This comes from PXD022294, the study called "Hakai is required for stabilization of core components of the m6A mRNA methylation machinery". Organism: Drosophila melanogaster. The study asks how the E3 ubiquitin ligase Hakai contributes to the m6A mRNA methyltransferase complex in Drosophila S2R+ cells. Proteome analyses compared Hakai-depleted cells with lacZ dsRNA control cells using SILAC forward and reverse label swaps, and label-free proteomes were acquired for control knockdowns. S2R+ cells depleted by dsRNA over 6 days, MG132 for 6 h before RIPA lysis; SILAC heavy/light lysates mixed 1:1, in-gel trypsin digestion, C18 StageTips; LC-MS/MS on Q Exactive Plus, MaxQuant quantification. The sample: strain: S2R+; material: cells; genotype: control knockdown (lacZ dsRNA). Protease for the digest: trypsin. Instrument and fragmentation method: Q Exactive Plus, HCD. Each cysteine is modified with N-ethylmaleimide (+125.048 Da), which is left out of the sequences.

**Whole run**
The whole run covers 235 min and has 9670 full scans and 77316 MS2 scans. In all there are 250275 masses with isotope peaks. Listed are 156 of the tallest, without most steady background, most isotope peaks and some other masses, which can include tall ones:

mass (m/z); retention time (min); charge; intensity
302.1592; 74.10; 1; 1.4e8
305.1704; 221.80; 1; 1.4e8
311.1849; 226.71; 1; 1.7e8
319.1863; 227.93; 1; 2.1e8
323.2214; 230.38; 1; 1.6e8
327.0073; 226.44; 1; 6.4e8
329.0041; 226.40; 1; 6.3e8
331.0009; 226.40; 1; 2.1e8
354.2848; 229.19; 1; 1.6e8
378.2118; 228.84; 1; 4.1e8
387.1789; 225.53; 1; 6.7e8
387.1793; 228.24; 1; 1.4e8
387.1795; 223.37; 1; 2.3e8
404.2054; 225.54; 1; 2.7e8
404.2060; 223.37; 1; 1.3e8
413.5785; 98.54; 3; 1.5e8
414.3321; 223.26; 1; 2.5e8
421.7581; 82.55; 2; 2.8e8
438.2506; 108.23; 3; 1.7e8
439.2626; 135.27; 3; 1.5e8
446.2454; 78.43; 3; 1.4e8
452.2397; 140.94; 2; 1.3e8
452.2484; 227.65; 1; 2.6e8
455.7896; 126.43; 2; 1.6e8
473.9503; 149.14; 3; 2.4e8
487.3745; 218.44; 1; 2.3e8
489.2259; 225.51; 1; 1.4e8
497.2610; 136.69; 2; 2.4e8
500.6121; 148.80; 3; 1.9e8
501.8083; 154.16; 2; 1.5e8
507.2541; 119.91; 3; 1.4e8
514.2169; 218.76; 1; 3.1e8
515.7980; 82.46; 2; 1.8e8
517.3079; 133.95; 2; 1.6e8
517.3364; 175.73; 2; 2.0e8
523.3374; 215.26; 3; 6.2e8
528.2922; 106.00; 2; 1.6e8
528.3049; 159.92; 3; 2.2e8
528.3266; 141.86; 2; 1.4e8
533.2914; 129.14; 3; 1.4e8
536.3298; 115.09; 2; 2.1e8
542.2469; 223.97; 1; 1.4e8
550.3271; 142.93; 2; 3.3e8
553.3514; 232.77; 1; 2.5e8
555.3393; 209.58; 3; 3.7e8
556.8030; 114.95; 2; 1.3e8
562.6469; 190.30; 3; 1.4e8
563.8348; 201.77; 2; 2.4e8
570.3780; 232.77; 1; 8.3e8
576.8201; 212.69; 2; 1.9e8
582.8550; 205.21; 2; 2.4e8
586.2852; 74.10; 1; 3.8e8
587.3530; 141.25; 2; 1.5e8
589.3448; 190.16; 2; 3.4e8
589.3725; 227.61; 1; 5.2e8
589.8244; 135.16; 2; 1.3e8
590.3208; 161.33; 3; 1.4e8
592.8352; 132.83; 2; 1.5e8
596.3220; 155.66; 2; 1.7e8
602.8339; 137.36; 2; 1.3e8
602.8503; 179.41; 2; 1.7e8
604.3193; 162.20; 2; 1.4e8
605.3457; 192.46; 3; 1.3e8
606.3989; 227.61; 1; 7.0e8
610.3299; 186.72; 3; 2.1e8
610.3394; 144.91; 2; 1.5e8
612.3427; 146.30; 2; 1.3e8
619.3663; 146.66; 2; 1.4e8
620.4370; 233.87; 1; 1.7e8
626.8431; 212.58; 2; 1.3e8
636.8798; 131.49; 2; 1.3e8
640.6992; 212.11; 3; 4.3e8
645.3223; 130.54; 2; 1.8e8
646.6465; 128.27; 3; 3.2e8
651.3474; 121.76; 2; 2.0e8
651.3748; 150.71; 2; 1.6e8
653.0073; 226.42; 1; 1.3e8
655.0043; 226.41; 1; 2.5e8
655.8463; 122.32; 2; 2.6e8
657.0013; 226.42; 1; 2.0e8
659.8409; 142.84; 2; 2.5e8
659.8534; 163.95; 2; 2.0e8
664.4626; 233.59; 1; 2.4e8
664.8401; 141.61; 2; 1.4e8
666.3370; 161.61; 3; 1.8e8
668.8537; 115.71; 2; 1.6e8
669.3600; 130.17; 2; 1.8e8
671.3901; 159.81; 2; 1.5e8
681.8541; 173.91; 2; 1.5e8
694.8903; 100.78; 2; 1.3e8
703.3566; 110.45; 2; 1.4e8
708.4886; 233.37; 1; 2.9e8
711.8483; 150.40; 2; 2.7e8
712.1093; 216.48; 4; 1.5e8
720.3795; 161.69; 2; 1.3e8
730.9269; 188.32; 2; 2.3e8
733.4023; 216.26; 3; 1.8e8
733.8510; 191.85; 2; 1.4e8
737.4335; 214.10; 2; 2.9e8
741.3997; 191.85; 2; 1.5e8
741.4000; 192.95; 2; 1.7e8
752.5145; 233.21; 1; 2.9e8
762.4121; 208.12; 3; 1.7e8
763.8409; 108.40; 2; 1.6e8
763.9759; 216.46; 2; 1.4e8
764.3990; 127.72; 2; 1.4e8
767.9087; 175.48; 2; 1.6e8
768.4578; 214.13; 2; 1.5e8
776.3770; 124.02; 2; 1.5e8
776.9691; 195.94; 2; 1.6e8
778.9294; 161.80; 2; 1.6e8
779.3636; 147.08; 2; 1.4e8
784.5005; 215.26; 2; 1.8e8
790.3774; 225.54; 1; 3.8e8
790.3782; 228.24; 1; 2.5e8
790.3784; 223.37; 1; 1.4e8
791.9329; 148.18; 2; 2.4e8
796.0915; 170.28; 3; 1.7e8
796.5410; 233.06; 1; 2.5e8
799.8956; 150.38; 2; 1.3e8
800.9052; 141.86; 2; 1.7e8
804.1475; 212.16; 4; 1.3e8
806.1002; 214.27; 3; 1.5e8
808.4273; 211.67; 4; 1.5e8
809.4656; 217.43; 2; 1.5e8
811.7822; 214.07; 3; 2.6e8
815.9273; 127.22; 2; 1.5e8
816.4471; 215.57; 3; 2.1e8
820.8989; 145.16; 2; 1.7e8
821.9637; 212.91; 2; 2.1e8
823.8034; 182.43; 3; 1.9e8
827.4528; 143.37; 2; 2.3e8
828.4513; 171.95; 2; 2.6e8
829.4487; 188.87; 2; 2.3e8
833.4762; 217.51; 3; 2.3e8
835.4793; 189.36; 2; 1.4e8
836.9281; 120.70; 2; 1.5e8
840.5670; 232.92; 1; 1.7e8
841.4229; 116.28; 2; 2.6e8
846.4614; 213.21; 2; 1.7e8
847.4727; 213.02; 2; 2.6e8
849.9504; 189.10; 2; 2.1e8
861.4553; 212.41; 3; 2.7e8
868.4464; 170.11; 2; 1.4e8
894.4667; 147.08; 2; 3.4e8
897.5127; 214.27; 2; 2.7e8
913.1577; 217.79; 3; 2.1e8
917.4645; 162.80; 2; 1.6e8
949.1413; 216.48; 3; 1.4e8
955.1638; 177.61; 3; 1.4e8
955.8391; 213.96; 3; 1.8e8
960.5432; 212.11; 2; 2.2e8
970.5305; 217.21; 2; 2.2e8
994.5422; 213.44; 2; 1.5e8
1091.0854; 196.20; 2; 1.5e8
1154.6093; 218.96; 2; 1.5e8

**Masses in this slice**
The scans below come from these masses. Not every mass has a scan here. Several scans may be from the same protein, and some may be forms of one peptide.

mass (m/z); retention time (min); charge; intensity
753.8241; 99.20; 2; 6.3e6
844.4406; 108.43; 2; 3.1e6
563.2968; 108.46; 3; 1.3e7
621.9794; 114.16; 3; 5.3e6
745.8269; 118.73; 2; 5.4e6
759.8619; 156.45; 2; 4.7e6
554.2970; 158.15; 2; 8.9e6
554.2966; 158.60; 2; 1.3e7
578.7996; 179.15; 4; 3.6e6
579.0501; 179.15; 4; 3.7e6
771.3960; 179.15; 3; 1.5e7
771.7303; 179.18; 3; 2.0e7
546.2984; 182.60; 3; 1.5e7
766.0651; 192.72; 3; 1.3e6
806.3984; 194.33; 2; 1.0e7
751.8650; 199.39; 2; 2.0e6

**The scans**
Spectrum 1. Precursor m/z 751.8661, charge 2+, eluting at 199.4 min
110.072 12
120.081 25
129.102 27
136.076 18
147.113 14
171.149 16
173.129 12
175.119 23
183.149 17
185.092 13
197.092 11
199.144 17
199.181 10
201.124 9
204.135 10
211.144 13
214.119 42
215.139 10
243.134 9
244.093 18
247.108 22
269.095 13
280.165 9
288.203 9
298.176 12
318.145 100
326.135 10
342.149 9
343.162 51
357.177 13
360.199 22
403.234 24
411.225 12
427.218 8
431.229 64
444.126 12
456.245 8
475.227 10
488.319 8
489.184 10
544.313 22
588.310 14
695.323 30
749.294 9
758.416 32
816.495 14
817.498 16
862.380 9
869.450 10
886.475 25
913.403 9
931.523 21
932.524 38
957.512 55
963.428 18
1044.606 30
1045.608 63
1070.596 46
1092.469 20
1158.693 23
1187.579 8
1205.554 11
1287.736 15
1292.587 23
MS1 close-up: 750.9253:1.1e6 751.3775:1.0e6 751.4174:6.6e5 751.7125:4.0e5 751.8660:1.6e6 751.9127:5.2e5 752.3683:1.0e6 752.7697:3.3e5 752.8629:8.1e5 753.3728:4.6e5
Proposed peptide: LPSIETIENCMK [90%]
Source protein: RE14391p (Sec63, Q9VS57)
Peaks accounted for:
- 147.11: y1
- 749.29: y5
- 862.38: y6
- 963.43: y7
- 1092.47: y8
- 1205.55: y9
- 1292.59: y10
- 695.32: y11++
- 211.14: b2
- 298.18: b3
- 129.10: y1-H2O
- 489.18: y3-NH3
- 280.17: b3-H2O
- 183.15: a2
Likely co-fragmented peptide: VNEILDNTLSLIR, charge 2, m/z 750.43; its peaks: y1 175.12, b2 214.12, y2 288.20, b3 343.16, b4 456.25, y4 488.32, y7 816.50, y8 931.52, y9 1044.61

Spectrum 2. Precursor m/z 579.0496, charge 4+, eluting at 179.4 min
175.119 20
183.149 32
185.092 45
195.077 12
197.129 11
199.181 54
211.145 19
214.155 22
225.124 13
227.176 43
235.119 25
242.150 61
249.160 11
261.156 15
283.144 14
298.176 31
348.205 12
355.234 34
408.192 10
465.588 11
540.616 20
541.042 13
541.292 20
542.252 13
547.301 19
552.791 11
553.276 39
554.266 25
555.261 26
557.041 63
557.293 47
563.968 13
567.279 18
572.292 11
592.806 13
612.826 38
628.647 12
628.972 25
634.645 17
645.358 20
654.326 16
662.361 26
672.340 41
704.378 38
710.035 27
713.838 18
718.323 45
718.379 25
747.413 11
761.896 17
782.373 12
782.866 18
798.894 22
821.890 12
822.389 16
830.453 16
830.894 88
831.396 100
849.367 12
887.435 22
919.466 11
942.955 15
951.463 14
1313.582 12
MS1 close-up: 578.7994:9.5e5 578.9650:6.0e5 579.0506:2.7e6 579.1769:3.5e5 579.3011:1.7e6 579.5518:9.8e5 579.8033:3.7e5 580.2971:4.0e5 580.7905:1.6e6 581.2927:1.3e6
Proposed peptide: SPLLQLPHLTEDHLYFM[Oxidation]NK with an M+1 precursor [99%]
Source protein: RE14391p (Sec63, Q9VS57)
Peaks accounted for:
- 261.16: y2
- 408.19: y3
- 555.26: y4
- 718.32: y5
- 542.25: y8++
- 1313.58: y10
- 713.84: y11++
- 782.37: y12++
- 830.89: y13++
- 554.27: y13+++
- 887.44: y14++
- 951.46: y15++
- 634.65: y15+++
- 672.34: y16+++
- 710.04: y17+++
- 557.04: y18++++
- 185.09: b2
- 298.18: b3
- 654.33: y5-CH4SO
- 798.89: y13-CH4SO++
- 821.89: y13-H2O++
- 919.47: y15-CH4SO++
- 942.96: y15-NH3++
- 348.21: LPH internal
- 355.23: LLQ internal
- 557.29: y18++++ 13C
- 822.39: y13-H2O++ 13C
- 831.40: y13++ 13C

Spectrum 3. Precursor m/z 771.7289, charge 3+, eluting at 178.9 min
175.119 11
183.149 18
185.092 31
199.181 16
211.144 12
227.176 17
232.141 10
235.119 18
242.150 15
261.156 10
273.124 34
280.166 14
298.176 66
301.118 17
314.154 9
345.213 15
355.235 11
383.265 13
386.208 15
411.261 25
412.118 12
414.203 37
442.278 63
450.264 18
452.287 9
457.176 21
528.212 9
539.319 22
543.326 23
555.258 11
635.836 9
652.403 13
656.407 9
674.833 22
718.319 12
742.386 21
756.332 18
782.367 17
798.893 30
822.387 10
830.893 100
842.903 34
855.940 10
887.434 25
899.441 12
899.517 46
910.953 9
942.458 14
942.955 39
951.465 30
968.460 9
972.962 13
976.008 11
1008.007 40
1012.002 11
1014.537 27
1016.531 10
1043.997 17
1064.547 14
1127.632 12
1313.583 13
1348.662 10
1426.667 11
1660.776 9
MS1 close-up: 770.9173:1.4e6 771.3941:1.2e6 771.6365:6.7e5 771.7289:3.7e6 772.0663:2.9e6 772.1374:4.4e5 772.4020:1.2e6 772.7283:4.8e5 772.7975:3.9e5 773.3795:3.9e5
Proposed peptide: SPLLQLPHLTEDHLYFM[Oxidation]NK with an M+1 precursor [99%]
Source protein: RE14391p (Sec63, Q9VS57)
Peaks accounted for:
- 261.16: y2
- 555.26: y4
- 718.32: y5
- 968.46: y7
- 1313.58: y10
- 1426.67: y11
- 782.37: y12++
- 1660.78: y13
- 830.89: y13++
- 887.43: y14++
- 951.47: y15++
- 1008.01: y16++
- 1064.55: y17++
- 742.39: y18+++
- 185.09: b2
- 298.18: b3
- 411.26: b4
- 539.32: b5
- 652.40: b6
- 798.89: y13-CH4SO++
- 822.39: y13-NH3++
- 942.46: y15-H2O++
- 942.96: y15-NH3++
- 976.01: y16-CH4SO++
- 280.17: b3-H2O
- 383.27: a4
- 183.15: PL-CO internal
- 199.18: LL-CO internal
- 211.14: PL internal
- 227.18: LL internal
- 235.12: PH internal
- 242.15: LQ internal
- 355.24: LLQ internal
- 452.29: PLLQ internal

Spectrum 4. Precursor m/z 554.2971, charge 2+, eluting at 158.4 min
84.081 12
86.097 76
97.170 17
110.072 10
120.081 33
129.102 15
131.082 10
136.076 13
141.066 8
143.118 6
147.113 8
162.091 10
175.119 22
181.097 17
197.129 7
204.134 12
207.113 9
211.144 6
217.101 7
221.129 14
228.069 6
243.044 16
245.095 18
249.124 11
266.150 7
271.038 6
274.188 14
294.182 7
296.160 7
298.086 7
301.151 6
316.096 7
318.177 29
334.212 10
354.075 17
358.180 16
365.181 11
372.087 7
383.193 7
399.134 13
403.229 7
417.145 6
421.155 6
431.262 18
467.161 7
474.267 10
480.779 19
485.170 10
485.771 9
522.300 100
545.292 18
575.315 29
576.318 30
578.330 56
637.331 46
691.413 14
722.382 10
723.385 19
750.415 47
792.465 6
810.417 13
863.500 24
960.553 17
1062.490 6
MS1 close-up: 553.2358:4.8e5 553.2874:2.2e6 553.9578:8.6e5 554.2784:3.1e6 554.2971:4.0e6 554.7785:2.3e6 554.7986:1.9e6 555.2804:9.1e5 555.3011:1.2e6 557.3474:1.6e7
Proposed peptide: M[Oxidation]PLIDFSIR [99%]
Source protein: RE14391p (Sec63, Q9VS57)
Peaks accounted for:
- 175.12: y1
- 522.30: y4
- 637.33: y5
- 750.42: y6
- 863.50: y7
- 960.55: y8
- 480.78: y8++
- 245.10: b2
- 358.18: b3
- 181.10: b2-CH4SO
- 294.18: b3-CH4SO
- 217.10: a2
- 545.29: prec-H2O++
- 211.14: PL internal
- 86.10: immonium L/I
- 120.08: immonium F
Likely co-fragmented peptide: CSTIFINGK, charge 2, m/z 554.28; its peaks: y1 147.11, y2 204.13, b2 316.10, y3 318.18, b3 417.15, y4 431.26, y5 578.33, y6 691.41, y7 792.47

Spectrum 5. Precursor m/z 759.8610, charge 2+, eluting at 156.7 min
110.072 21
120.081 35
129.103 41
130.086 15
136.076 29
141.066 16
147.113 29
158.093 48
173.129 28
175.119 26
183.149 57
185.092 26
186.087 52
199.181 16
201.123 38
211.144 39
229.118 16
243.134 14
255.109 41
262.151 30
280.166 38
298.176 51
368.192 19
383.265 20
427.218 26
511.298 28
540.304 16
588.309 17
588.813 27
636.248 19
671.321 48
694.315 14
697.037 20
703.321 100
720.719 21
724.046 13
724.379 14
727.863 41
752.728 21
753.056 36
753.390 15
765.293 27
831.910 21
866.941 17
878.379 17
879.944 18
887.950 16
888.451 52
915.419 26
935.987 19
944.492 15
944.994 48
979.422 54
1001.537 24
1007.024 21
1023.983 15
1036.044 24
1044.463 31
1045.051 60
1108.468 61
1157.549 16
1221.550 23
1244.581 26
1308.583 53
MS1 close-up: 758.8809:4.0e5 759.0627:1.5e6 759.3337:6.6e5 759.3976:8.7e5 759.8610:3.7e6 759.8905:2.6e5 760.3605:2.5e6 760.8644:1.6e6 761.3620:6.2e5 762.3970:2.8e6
Relative to scan 1, the neutral mass is about 15.99 Da heavier. The peaks in common include that scan's b2, b3 and y1. Shifted by that mass: that scan's y5 to 765.29, y6 to 878.38, y7 to 979.42, y8 to 1108.47, y9 to 1221.55.
Proposed peptide: LPSIETIENCM[Oxidation]K [99%]
Source protein: RE14391p (Sec63, Q9VS57)
Peaks accounted for:
- 147.11: y1
- 636.25: y4
- 765.29: y5
- 878.38: y6
- 979.42: y7
- 1108.47: y8
- 1221.55: y9
- 1308.58: y10
- 703.32: y11++
- 211.14: b2
- 298.18: b3
- 540.30: b5
- 129.10: y1-H2O
- 130.09: y1-NH3
- 915.42: y7-CH4SO
- 1044.46: y8-CH4SO
- 1157.55: y9-CH4SO
- 1244.58: y10-CH4SO
- 671.32: y11-CH4SO++
- 694.32: y11-H2O++
- 280.17: b3-H2O
- 183.15: a2
- 727.86: prec-CH4SO++
- 427.22: PSIE internal

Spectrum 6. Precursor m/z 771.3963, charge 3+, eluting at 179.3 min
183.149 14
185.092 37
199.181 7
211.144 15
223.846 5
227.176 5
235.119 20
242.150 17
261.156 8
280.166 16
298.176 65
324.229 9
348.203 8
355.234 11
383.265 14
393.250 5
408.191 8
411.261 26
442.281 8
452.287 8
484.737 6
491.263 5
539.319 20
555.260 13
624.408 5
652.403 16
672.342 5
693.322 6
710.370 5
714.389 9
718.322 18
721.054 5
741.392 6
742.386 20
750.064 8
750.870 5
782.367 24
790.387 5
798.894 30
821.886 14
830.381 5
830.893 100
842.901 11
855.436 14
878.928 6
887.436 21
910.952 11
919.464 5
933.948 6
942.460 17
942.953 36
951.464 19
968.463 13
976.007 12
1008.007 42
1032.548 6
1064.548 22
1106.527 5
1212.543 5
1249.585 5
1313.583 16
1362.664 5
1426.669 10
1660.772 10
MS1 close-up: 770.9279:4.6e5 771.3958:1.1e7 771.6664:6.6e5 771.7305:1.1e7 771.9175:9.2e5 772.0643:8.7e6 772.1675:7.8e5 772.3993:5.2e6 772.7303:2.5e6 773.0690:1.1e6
Proposed peptide: SPLLQLPHLTEDHLYFM[Oxidation]NK [99%]
Source protein: RE14391p (Sec63, Q9VS57)
Peaks accounted for:
- 261.16: y2
- 408.19: y3
- 555.26: y4
- 718.32: y5
- 968.46: y7
- 484.74: y7++
- 1212.54: y9
- 1313.58: y10
- 1426.67: y11
- 782.37: y12++
- 1660.77: y13
- 830.89: y13++
- 887.44: y14++
- 951.46: y15++
- 1008.01: y16++
- 672.34: y16+++
- 1064.55: y17++
- 742.39: y18+++
- 185.09: b2
- 298.18: b3
- 411.26: b4
- 539.32: b5
- 652.40: b6
- 741.39: b13++
- 491.26: y4-CH4SO
- 1249.59: y10-CH4SO
- 1362.66: y11-CH4SO
- 798.89: y13-CH4SO++
- 821.89: y13-H2O++
- 855.44: y14-CH4SO++
- 878.93: y14-NH3++
- 919.46: y15-CH4SO++
- 942.46: y15-H2O++
- 942.95: y15-NH3++
- 976.01: y16-CH4SO++
- 1032.55: y17-CH4SO++
- 280.17: b3-H2O
- 393.25: b4-H2O
- 383.27: a4
- 624.41: a6
- 750.06: prec-CH4SO+++
- 183.15: PL-CO internal
- 199.18: LL-CO internal
- 211.14: PL internal
- 227.18: LL internal
- 235.12: PH internal
- 242.15: LQ internal
- 324.23: PLL internal
- 348.20: LPH internal
- 355.23: LLQ internal
- 452.29: PLLQ internal
- 693.32: PHLTED internal

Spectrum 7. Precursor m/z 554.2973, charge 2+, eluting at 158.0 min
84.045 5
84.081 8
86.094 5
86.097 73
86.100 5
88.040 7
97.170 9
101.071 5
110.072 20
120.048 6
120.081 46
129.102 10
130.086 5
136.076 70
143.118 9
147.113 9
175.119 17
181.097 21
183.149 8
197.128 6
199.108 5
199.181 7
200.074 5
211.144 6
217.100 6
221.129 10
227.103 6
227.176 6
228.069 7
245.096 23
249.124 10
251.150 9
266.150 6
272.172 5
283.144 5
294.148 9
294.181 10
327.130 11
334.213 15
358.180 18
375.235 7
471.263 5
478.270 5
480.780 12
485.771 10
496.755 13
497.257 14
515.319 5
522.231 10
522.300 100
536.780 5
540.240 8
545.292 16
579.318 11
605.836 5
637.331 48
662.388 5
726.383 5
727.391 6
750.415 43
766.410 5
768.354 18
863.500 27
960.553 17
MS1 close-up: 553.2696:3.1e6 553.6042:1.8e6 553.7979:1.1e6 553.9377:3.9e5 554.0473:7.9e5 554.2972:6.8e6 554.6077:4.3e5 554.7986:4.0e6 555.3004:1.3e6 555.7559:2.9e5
Same precursor as scan 4 and at about the same time. Shared peaks include scan 4's b3, y1, y4, y5, y6, y7, y8 and y8++.
Proposed peptide: M[Oxidation]PLIDFSIR [99%]
Source protein: RE14391p (Sec63, Q9VS57)
Peaks accounted for:
- 175.12: y1
- 375.24: y3
- 522.30: y4
- 637.33: y5
- 750.42: y6
- 863.50: y7
- 960.55: y8
- 480.78: y8++
- 245.10: b2
- 358.18: b3
- 471.26: b4
- 181.10: b2-CH4SO
- 294.18: b3-CH4SO
- 120.05: a1
- 217.10: a2
- 545.29: prec-H2O++
- 183.15: PL-CO internal
- 199.18: LI-CO internal
- 211.14: PL internal
- 227.18: LI internal
- 86.10: immonium L/I
- 88.04: immonium D
- 120.08: immonium F

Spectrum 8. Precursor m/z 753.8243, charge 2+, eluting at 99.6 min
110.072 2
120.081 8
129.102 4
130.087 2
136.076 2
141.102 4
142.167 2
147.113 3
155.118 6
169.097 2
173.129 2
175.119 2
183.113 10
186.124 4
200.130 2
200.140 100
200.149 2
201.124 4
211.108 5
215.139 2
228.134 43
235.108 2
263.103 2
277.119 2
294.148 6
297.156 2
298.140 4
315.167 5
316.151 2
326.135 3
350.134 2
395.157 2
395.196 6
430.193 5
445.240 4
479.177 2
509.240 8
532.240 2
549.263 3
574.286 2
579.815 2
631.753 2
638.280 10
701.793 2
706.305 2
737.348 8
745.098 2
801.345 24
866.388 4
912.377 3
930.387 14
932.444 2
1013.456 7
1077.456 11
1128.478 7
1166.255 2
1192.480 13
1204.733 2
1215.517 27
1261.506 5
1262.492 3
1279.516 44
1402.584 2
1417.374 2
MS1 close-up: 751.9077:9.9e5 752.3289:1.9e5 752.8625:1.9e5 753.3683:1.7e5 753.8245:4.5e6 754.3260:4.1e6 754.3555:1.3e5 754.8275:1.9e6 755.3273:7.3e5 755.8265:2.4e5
Proposed peptide: NLSDFEYENTM[Oxidation]K [99%]
Source protein: RE14391p (Sec63, Q9VS57)
Peaks accounted for:
- 147.11: y1
- 294.15: y2
- 395.20: y3
- 509.24: y4
- 638.28: y5
- 801.35: y6
- 930.39: y7
- 1077.46: y8
- 1192.48: y9
- 1279.52: y10
- 228.13: b2
- 315.17: b3
- 430.19: b4
- 706.31: b6
- 129.10: y1-H2O
- 130.09: y1-NH3
- 277.12: y2-NH3
- 445.24: y4-CH4SO
- 574.29: y5-CH4SO
- 737.35: y6-CH4SO
- 866.39: y7-CH4SO
- 912.38: y7-H2O
- 1013.46: y8-CH4SO
- 1128.48: y9-CH4SO
- 1215.52: y10-CH4SO
- 1261.51: y10-H2O
- 1262.49: y10-NH3
- 631.75: y10-NH3++
- 211.11: b2-NH3
- 297.16: b3-H2O
- 298.14: b3-NH3
- 200.14: a2
- 173.13: LS-CO internal
- 183.11: LS-H2O internal
- 201.12: LS internal
- 235.11: DF-CO internal
- 263.10: DF internal
- 316.15: LSD internal
- 350.13: SDF internal
- 479.18: SDFE internal
- 120.08: immonium F
- 136.08: immonium Y

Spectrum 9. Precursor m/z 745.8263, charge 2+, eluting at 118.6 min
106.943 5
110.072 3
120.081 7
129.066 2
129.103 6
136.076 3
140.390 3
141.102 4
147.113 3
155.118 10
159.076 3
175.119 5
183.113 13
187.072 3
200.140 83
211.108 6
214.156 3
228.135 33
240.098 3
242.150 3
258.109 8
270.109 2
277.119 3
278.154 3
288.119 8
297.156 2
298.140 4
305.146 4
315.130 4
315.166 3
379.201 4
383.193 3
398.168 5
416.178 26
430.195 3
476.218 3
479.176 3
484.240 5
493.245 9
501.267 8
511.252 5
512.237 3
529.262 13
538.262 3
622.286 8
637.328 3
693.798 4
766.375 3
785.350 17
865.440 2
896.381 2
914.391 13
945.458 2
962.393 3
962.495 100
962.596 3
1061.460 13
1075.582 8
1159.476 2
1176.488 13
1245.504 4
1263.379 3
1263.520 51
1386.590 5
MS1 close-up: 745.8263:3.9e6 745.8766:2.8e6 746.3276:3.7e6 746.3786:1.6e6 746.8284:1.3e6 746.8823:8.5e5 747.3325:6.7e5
Relative to scan 8, the neutral mass is about 16.00 Da lighter. Recurring here: scan 8's b2, b3, b4 and y1. Moved by the same mass: scan 8's y2 to 278.15, y3 to 379.20, y4 to 493.25, y5 to 622.29, y6 to 785.35.
Proposed peptide: NLSDFEYENTMK [99%]
Source protein: RE14391p (Sec63, Q9VS57)
Peaks accounted for:
- 147.11: y1
- 278.15: y2
- 379.20: y3
- 493.25: y4
- 622.29: y5
- 785.35: y6
- 914.39: y7
- 1061.46: y8
- 1176.49: y9
- 1263.52: y10
- 228.14: b2
- 315.17: b3
- 430.20: b4
- 129.10: y1-H2O
- 476.22: y4-NH3
- 896.38: y7-H2O
- 1245.50: y10-H2O
- 211.11: b2-NH3
- 297.16: b3-H2O
- 298.14: b3-NH3
- 200.14: a2
- 277.12: FE internal
- 479.18: SDFE internal
- 120.08: immonium F
- 136.08: immonium Y
Likely co-fragmented peptide: TGEQIPVEVAYER, charge 2, m/z 745.88; its peaks: b2 159.08, y1 175.12, b3 288.12, b4 416.18, b5 529.26, y4 538.26, y5 637.33, y6 766.38, y7 865.44, y8 962.50, y9 1075.58

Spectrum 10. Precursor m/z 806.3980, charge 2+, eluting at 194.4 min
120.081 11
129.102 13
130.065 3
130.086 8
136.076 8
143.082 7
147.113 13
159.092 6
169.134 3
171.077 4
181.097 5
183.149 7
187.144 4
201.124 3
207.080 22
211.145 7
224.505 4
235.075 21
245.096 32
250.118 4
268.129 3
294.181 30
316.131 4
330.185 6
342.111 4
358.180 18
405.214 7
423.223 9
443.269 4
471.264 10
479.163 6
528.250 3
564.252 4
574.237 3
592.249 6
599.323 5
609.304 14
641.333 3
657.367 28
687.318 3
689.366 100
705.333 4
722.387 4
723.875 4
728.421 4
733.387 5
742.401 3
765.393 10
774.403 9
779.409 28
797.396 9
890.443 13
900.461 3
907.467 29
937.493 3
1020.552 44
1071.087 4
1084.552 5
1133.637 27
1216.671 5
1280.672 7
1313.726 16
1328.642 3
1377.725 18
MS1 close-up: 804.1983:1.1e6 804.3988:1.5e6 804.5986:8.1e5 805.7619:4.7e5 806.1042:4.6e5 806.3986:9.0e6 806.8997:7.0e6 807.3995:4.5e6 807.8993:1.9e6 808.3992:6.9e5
Proposed peptide: M[Oxidation]SPM[Oxidation]IIQGLWEFK [99%]
Source protein: RE14391p (Sec63, Q9VS57)
Peaks accounted for:
- 147.11: y1
- 294.18: y2
- 423.22: y3
- 609.30: y4
- 722.39: y5
- 779.41: y6
- 907.47: y7
- 1020.55: y8
- 1133.64: y9
- 1280.67: y10
- 1377.73: y11
- 689.37: y11++
- 235.08: b2
- 479.16: b4
- 592.25: b5
- 705.33: b6
- 129.10: y1-H2O
- 130.09: y1-NH3
- 405.21: y3-H2O
- 890.44: y7-NH3
- 1216.67: y10-CH4SO
- 1313.73: y11-CH4SO
- 657.37: y11-CH4SO++
- 723.88: y12-H2O++
- 171.08: b2-CH4SO
- 268.13: b3-CH4SO
- 528.25: b5-CH4SO
- 574.24: b5-H2O
- 641.33: b6-CH4SO
- 687.32: b6-H2O
- 207.08: a2
- 564.25: a5
- 774.40: prec-CH4SO++
- 797.40: prec-H2O++
- 245.10: PM[Oxidation] internal
- 316.13: WE internal
- 358.18: PM[Oxidation]I internal
- 471.26: PM[Oxidation]II internal
- 599.32: PM[Oxidation]IIQ internal
- 120.08: immonium F
- 159.09: immonium W

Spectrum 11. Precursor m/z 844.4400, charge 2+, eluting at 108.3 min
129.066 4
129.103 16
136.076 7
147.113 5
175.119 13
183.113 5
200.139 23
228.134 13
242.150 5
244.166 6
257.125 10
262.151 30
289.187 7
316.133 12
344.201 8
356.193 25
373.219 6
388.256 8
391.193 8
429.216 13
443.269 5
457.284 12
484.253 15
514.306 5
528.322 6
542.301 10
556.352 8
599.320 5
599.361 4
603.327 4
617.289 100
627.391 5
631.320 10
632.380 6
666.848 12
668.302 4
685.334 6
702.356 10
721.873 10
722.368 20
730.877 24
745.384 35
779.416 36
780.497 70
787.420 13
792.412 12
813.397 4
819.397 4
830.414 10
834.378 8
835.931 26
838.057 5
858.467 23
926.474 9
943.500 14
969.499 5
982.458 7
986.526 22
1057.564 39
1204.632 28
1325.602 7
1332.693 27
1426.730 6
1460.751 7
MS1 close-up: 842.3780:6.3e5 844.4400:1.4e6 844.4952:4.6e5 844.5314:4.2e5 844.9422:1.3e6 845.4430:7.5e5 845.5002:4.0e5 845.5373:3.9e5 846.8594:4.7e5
Proposed peptide: NLQQFAQLKPEESR [99%]
Source protein: RE14391p (Sec63, Q9VS57)
Peaks accounted for:
- 175.12: y1
- 262.15: y2
- 391.19: y3
- 617.29: y5
- 745.38: y6
- 858.47: y7
- 986.53: y8
- 1057.56: y9
- 1204.63: y10
- 1332.69: y11
- 666.85: y11++
- 1460.75: y12
- 730.88: y12++
- 787.42: y13++
- 228.13: b2
- 356.19: b3
- 484.25: b4
- 631.32: b5
- 702.36: b6
- 830.41: b7
- 943.50: b8
- 1426.73: b12
- 969.50: y8-NH3
- 721.87: y12-H2O++
- 722.37: y12-NH3++
- 685.33: b6-NH3
- 813.40: b7-NH3
- 926.47: b8-NH3
- 200.14: a2
- 603.33: a5
- 835.93: prec-NH3++
- 242.15: LQ internal
- 257.13: QQ internal

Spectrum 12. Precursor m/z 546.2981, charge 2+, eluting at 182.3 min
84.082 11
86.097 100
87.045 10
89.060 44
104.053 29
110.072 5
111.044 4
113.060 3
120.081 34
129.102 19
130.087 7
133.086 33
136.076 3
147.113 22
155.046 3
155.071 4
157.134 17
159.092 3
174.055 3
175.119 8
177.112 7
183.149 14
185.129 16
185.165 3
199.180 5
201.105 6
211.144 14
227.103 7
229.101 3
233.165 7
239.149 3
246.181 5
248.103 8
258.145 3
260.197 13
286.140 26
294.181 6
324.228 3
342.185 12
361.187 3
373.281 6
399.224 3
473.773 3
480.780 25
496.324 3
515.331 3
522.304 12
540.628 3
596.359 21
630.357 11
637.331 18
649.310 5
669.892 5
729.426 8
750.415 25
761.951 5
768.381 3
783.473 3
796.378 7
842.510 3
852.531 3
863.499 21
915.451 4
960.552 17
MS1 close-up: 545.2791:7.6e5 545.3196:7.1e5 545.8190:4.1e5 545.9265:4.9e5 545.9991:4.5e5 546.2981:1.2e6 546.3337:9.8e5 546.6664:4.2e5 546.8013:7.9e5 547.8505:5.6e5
Compared with scan 4, this peptide measures about 16.00 Da lighter. The peaks in common include that scan's y1, y4, y5, y6, y7, y8 and y8++. Shifted by that mass: that scan's b2 to 229.10, b3 to 342.19.
Proposed peptide: MPLIDFSIR [99%]
Source protein: RE14391p (Sec63, Q9VS57)
Peaks accounted for:
- 175.12: y1
- 522.30: y4
- 637.33: y5
- 750.42: y6
- 863.50: y7
- 960.55: y8
- 480.78: y8++
- 229.10: b2
- 342.19: b3
- 201.11: a2
- 183.15: PL-CO internal
- 211.14: PL internal
- 324.23: PLI internal
- 86.10: immonium L/I
- 104.05: immonium M
- 120.08: immonium F

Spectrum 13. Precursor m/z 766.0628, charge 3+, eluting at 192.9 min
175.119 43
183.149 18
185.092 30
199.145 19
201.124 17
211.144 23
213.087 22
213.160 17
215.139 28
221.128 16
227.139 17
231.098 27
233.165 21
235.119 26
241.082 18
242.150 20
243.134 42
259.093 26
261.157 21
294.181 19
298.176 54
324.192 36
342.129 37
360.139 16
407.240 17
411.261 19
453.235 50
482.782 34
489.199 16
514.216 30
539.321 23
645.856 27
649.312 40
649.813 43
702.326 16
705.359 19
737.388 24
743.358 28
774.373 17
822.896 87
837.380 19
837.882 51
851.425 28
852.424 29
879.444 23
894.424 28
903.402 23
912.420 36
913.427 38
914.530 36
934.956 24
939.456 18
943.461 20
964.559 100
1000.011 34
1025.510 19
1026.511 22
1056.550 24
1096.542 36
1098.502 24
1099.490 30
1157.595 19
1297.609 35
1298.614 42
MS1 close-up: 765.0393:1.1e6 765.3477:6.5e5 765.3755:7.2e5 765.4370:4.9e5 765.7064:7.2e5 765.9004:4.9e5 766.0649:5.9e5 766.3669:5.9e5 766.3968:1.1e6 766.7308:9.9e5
Relative to scan 6, the neutral mass is about 16.00 Da lighter. Shared peaks include that scan's b2, b3, b4, b5 and y2. Moved by the same mass, divided by the ion's charge: scan 6's y5 to 702.33, y12++ to 774.37, y13++ to 822.90, y14++ to 879.44, y15++ to 943.46.
Proposed peptide: SPLLQLPHLTEDHLYFMNK [99%]
Source protein: RE14391p (Sec63, Q9VS57)
Peaks accounted for:
- 261.16: y2
- 702.33: y5
- 774.37: y12++
- 822.90: y13++
- 879.44: y14++
- 943.46: y15++
- 1000.01: y16++
- 1056.55: y17++
- 185.09: b2
- 298.18: b3
- 411.26: b4
- 539.32: b5
- 934.96: y15-NH3++

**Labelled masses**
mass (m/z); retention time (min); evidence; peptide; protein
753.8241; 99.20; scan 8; NLSDFEYENTM[Oxidation]K; Sec63
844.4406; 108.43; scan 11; NLQQFAQLKPEESR; Sec63
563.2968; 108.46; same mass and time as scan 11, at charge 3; NLQQFAQLKPEESR; Sec63
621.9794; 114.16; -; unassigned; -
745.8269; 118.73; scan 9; NLSDFEYENTMK; Sec63
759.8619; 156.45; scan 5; LPSIETIENCM[Oxidation]K; Sec63
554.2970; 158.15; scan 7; M[Oxidation]PLIDFSIR; Sec63
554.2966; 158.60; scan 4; M[Oxidation]PLIDFSIR; Sec63
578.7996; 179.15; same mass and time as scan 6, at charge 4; SPLLQLPHLTEDHLYFM[Oxidation]NK; Sec63
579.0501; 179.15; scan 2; SPLLQLPHLTEDHLYFM[Oxidation]NK with an M+1 precursor; Sec63
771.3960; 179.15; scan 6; SPLLQLPHLTEDHLYFM[Oxidation]NK; Sec63
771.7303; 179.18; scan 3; SPLLQLPHLTEDHLYFM[Oxidation]NK with an M+1 precursor; Sec63
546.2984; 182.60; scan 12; MPLIDFSIR; Sec63
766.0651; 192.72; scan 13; SPLLQLPHLTEDHLYFMNK; Sec63
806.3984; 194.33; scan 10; M[Oxidation]SPM[Oxidation]IIQGLWEFK; Sec63
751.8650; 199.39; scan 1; LPSIETIENCMK; Sec63

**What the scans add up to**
- Scans 1, 2, 3, 4, 5, 6, 7, 8, 9, 10, 11, 12 and 13: 6 peptides of RE14391p (Sec63, Q9VS57). These scans cover residues 358-401, 407-420, 425-436 and 441-449 of its 753 residues.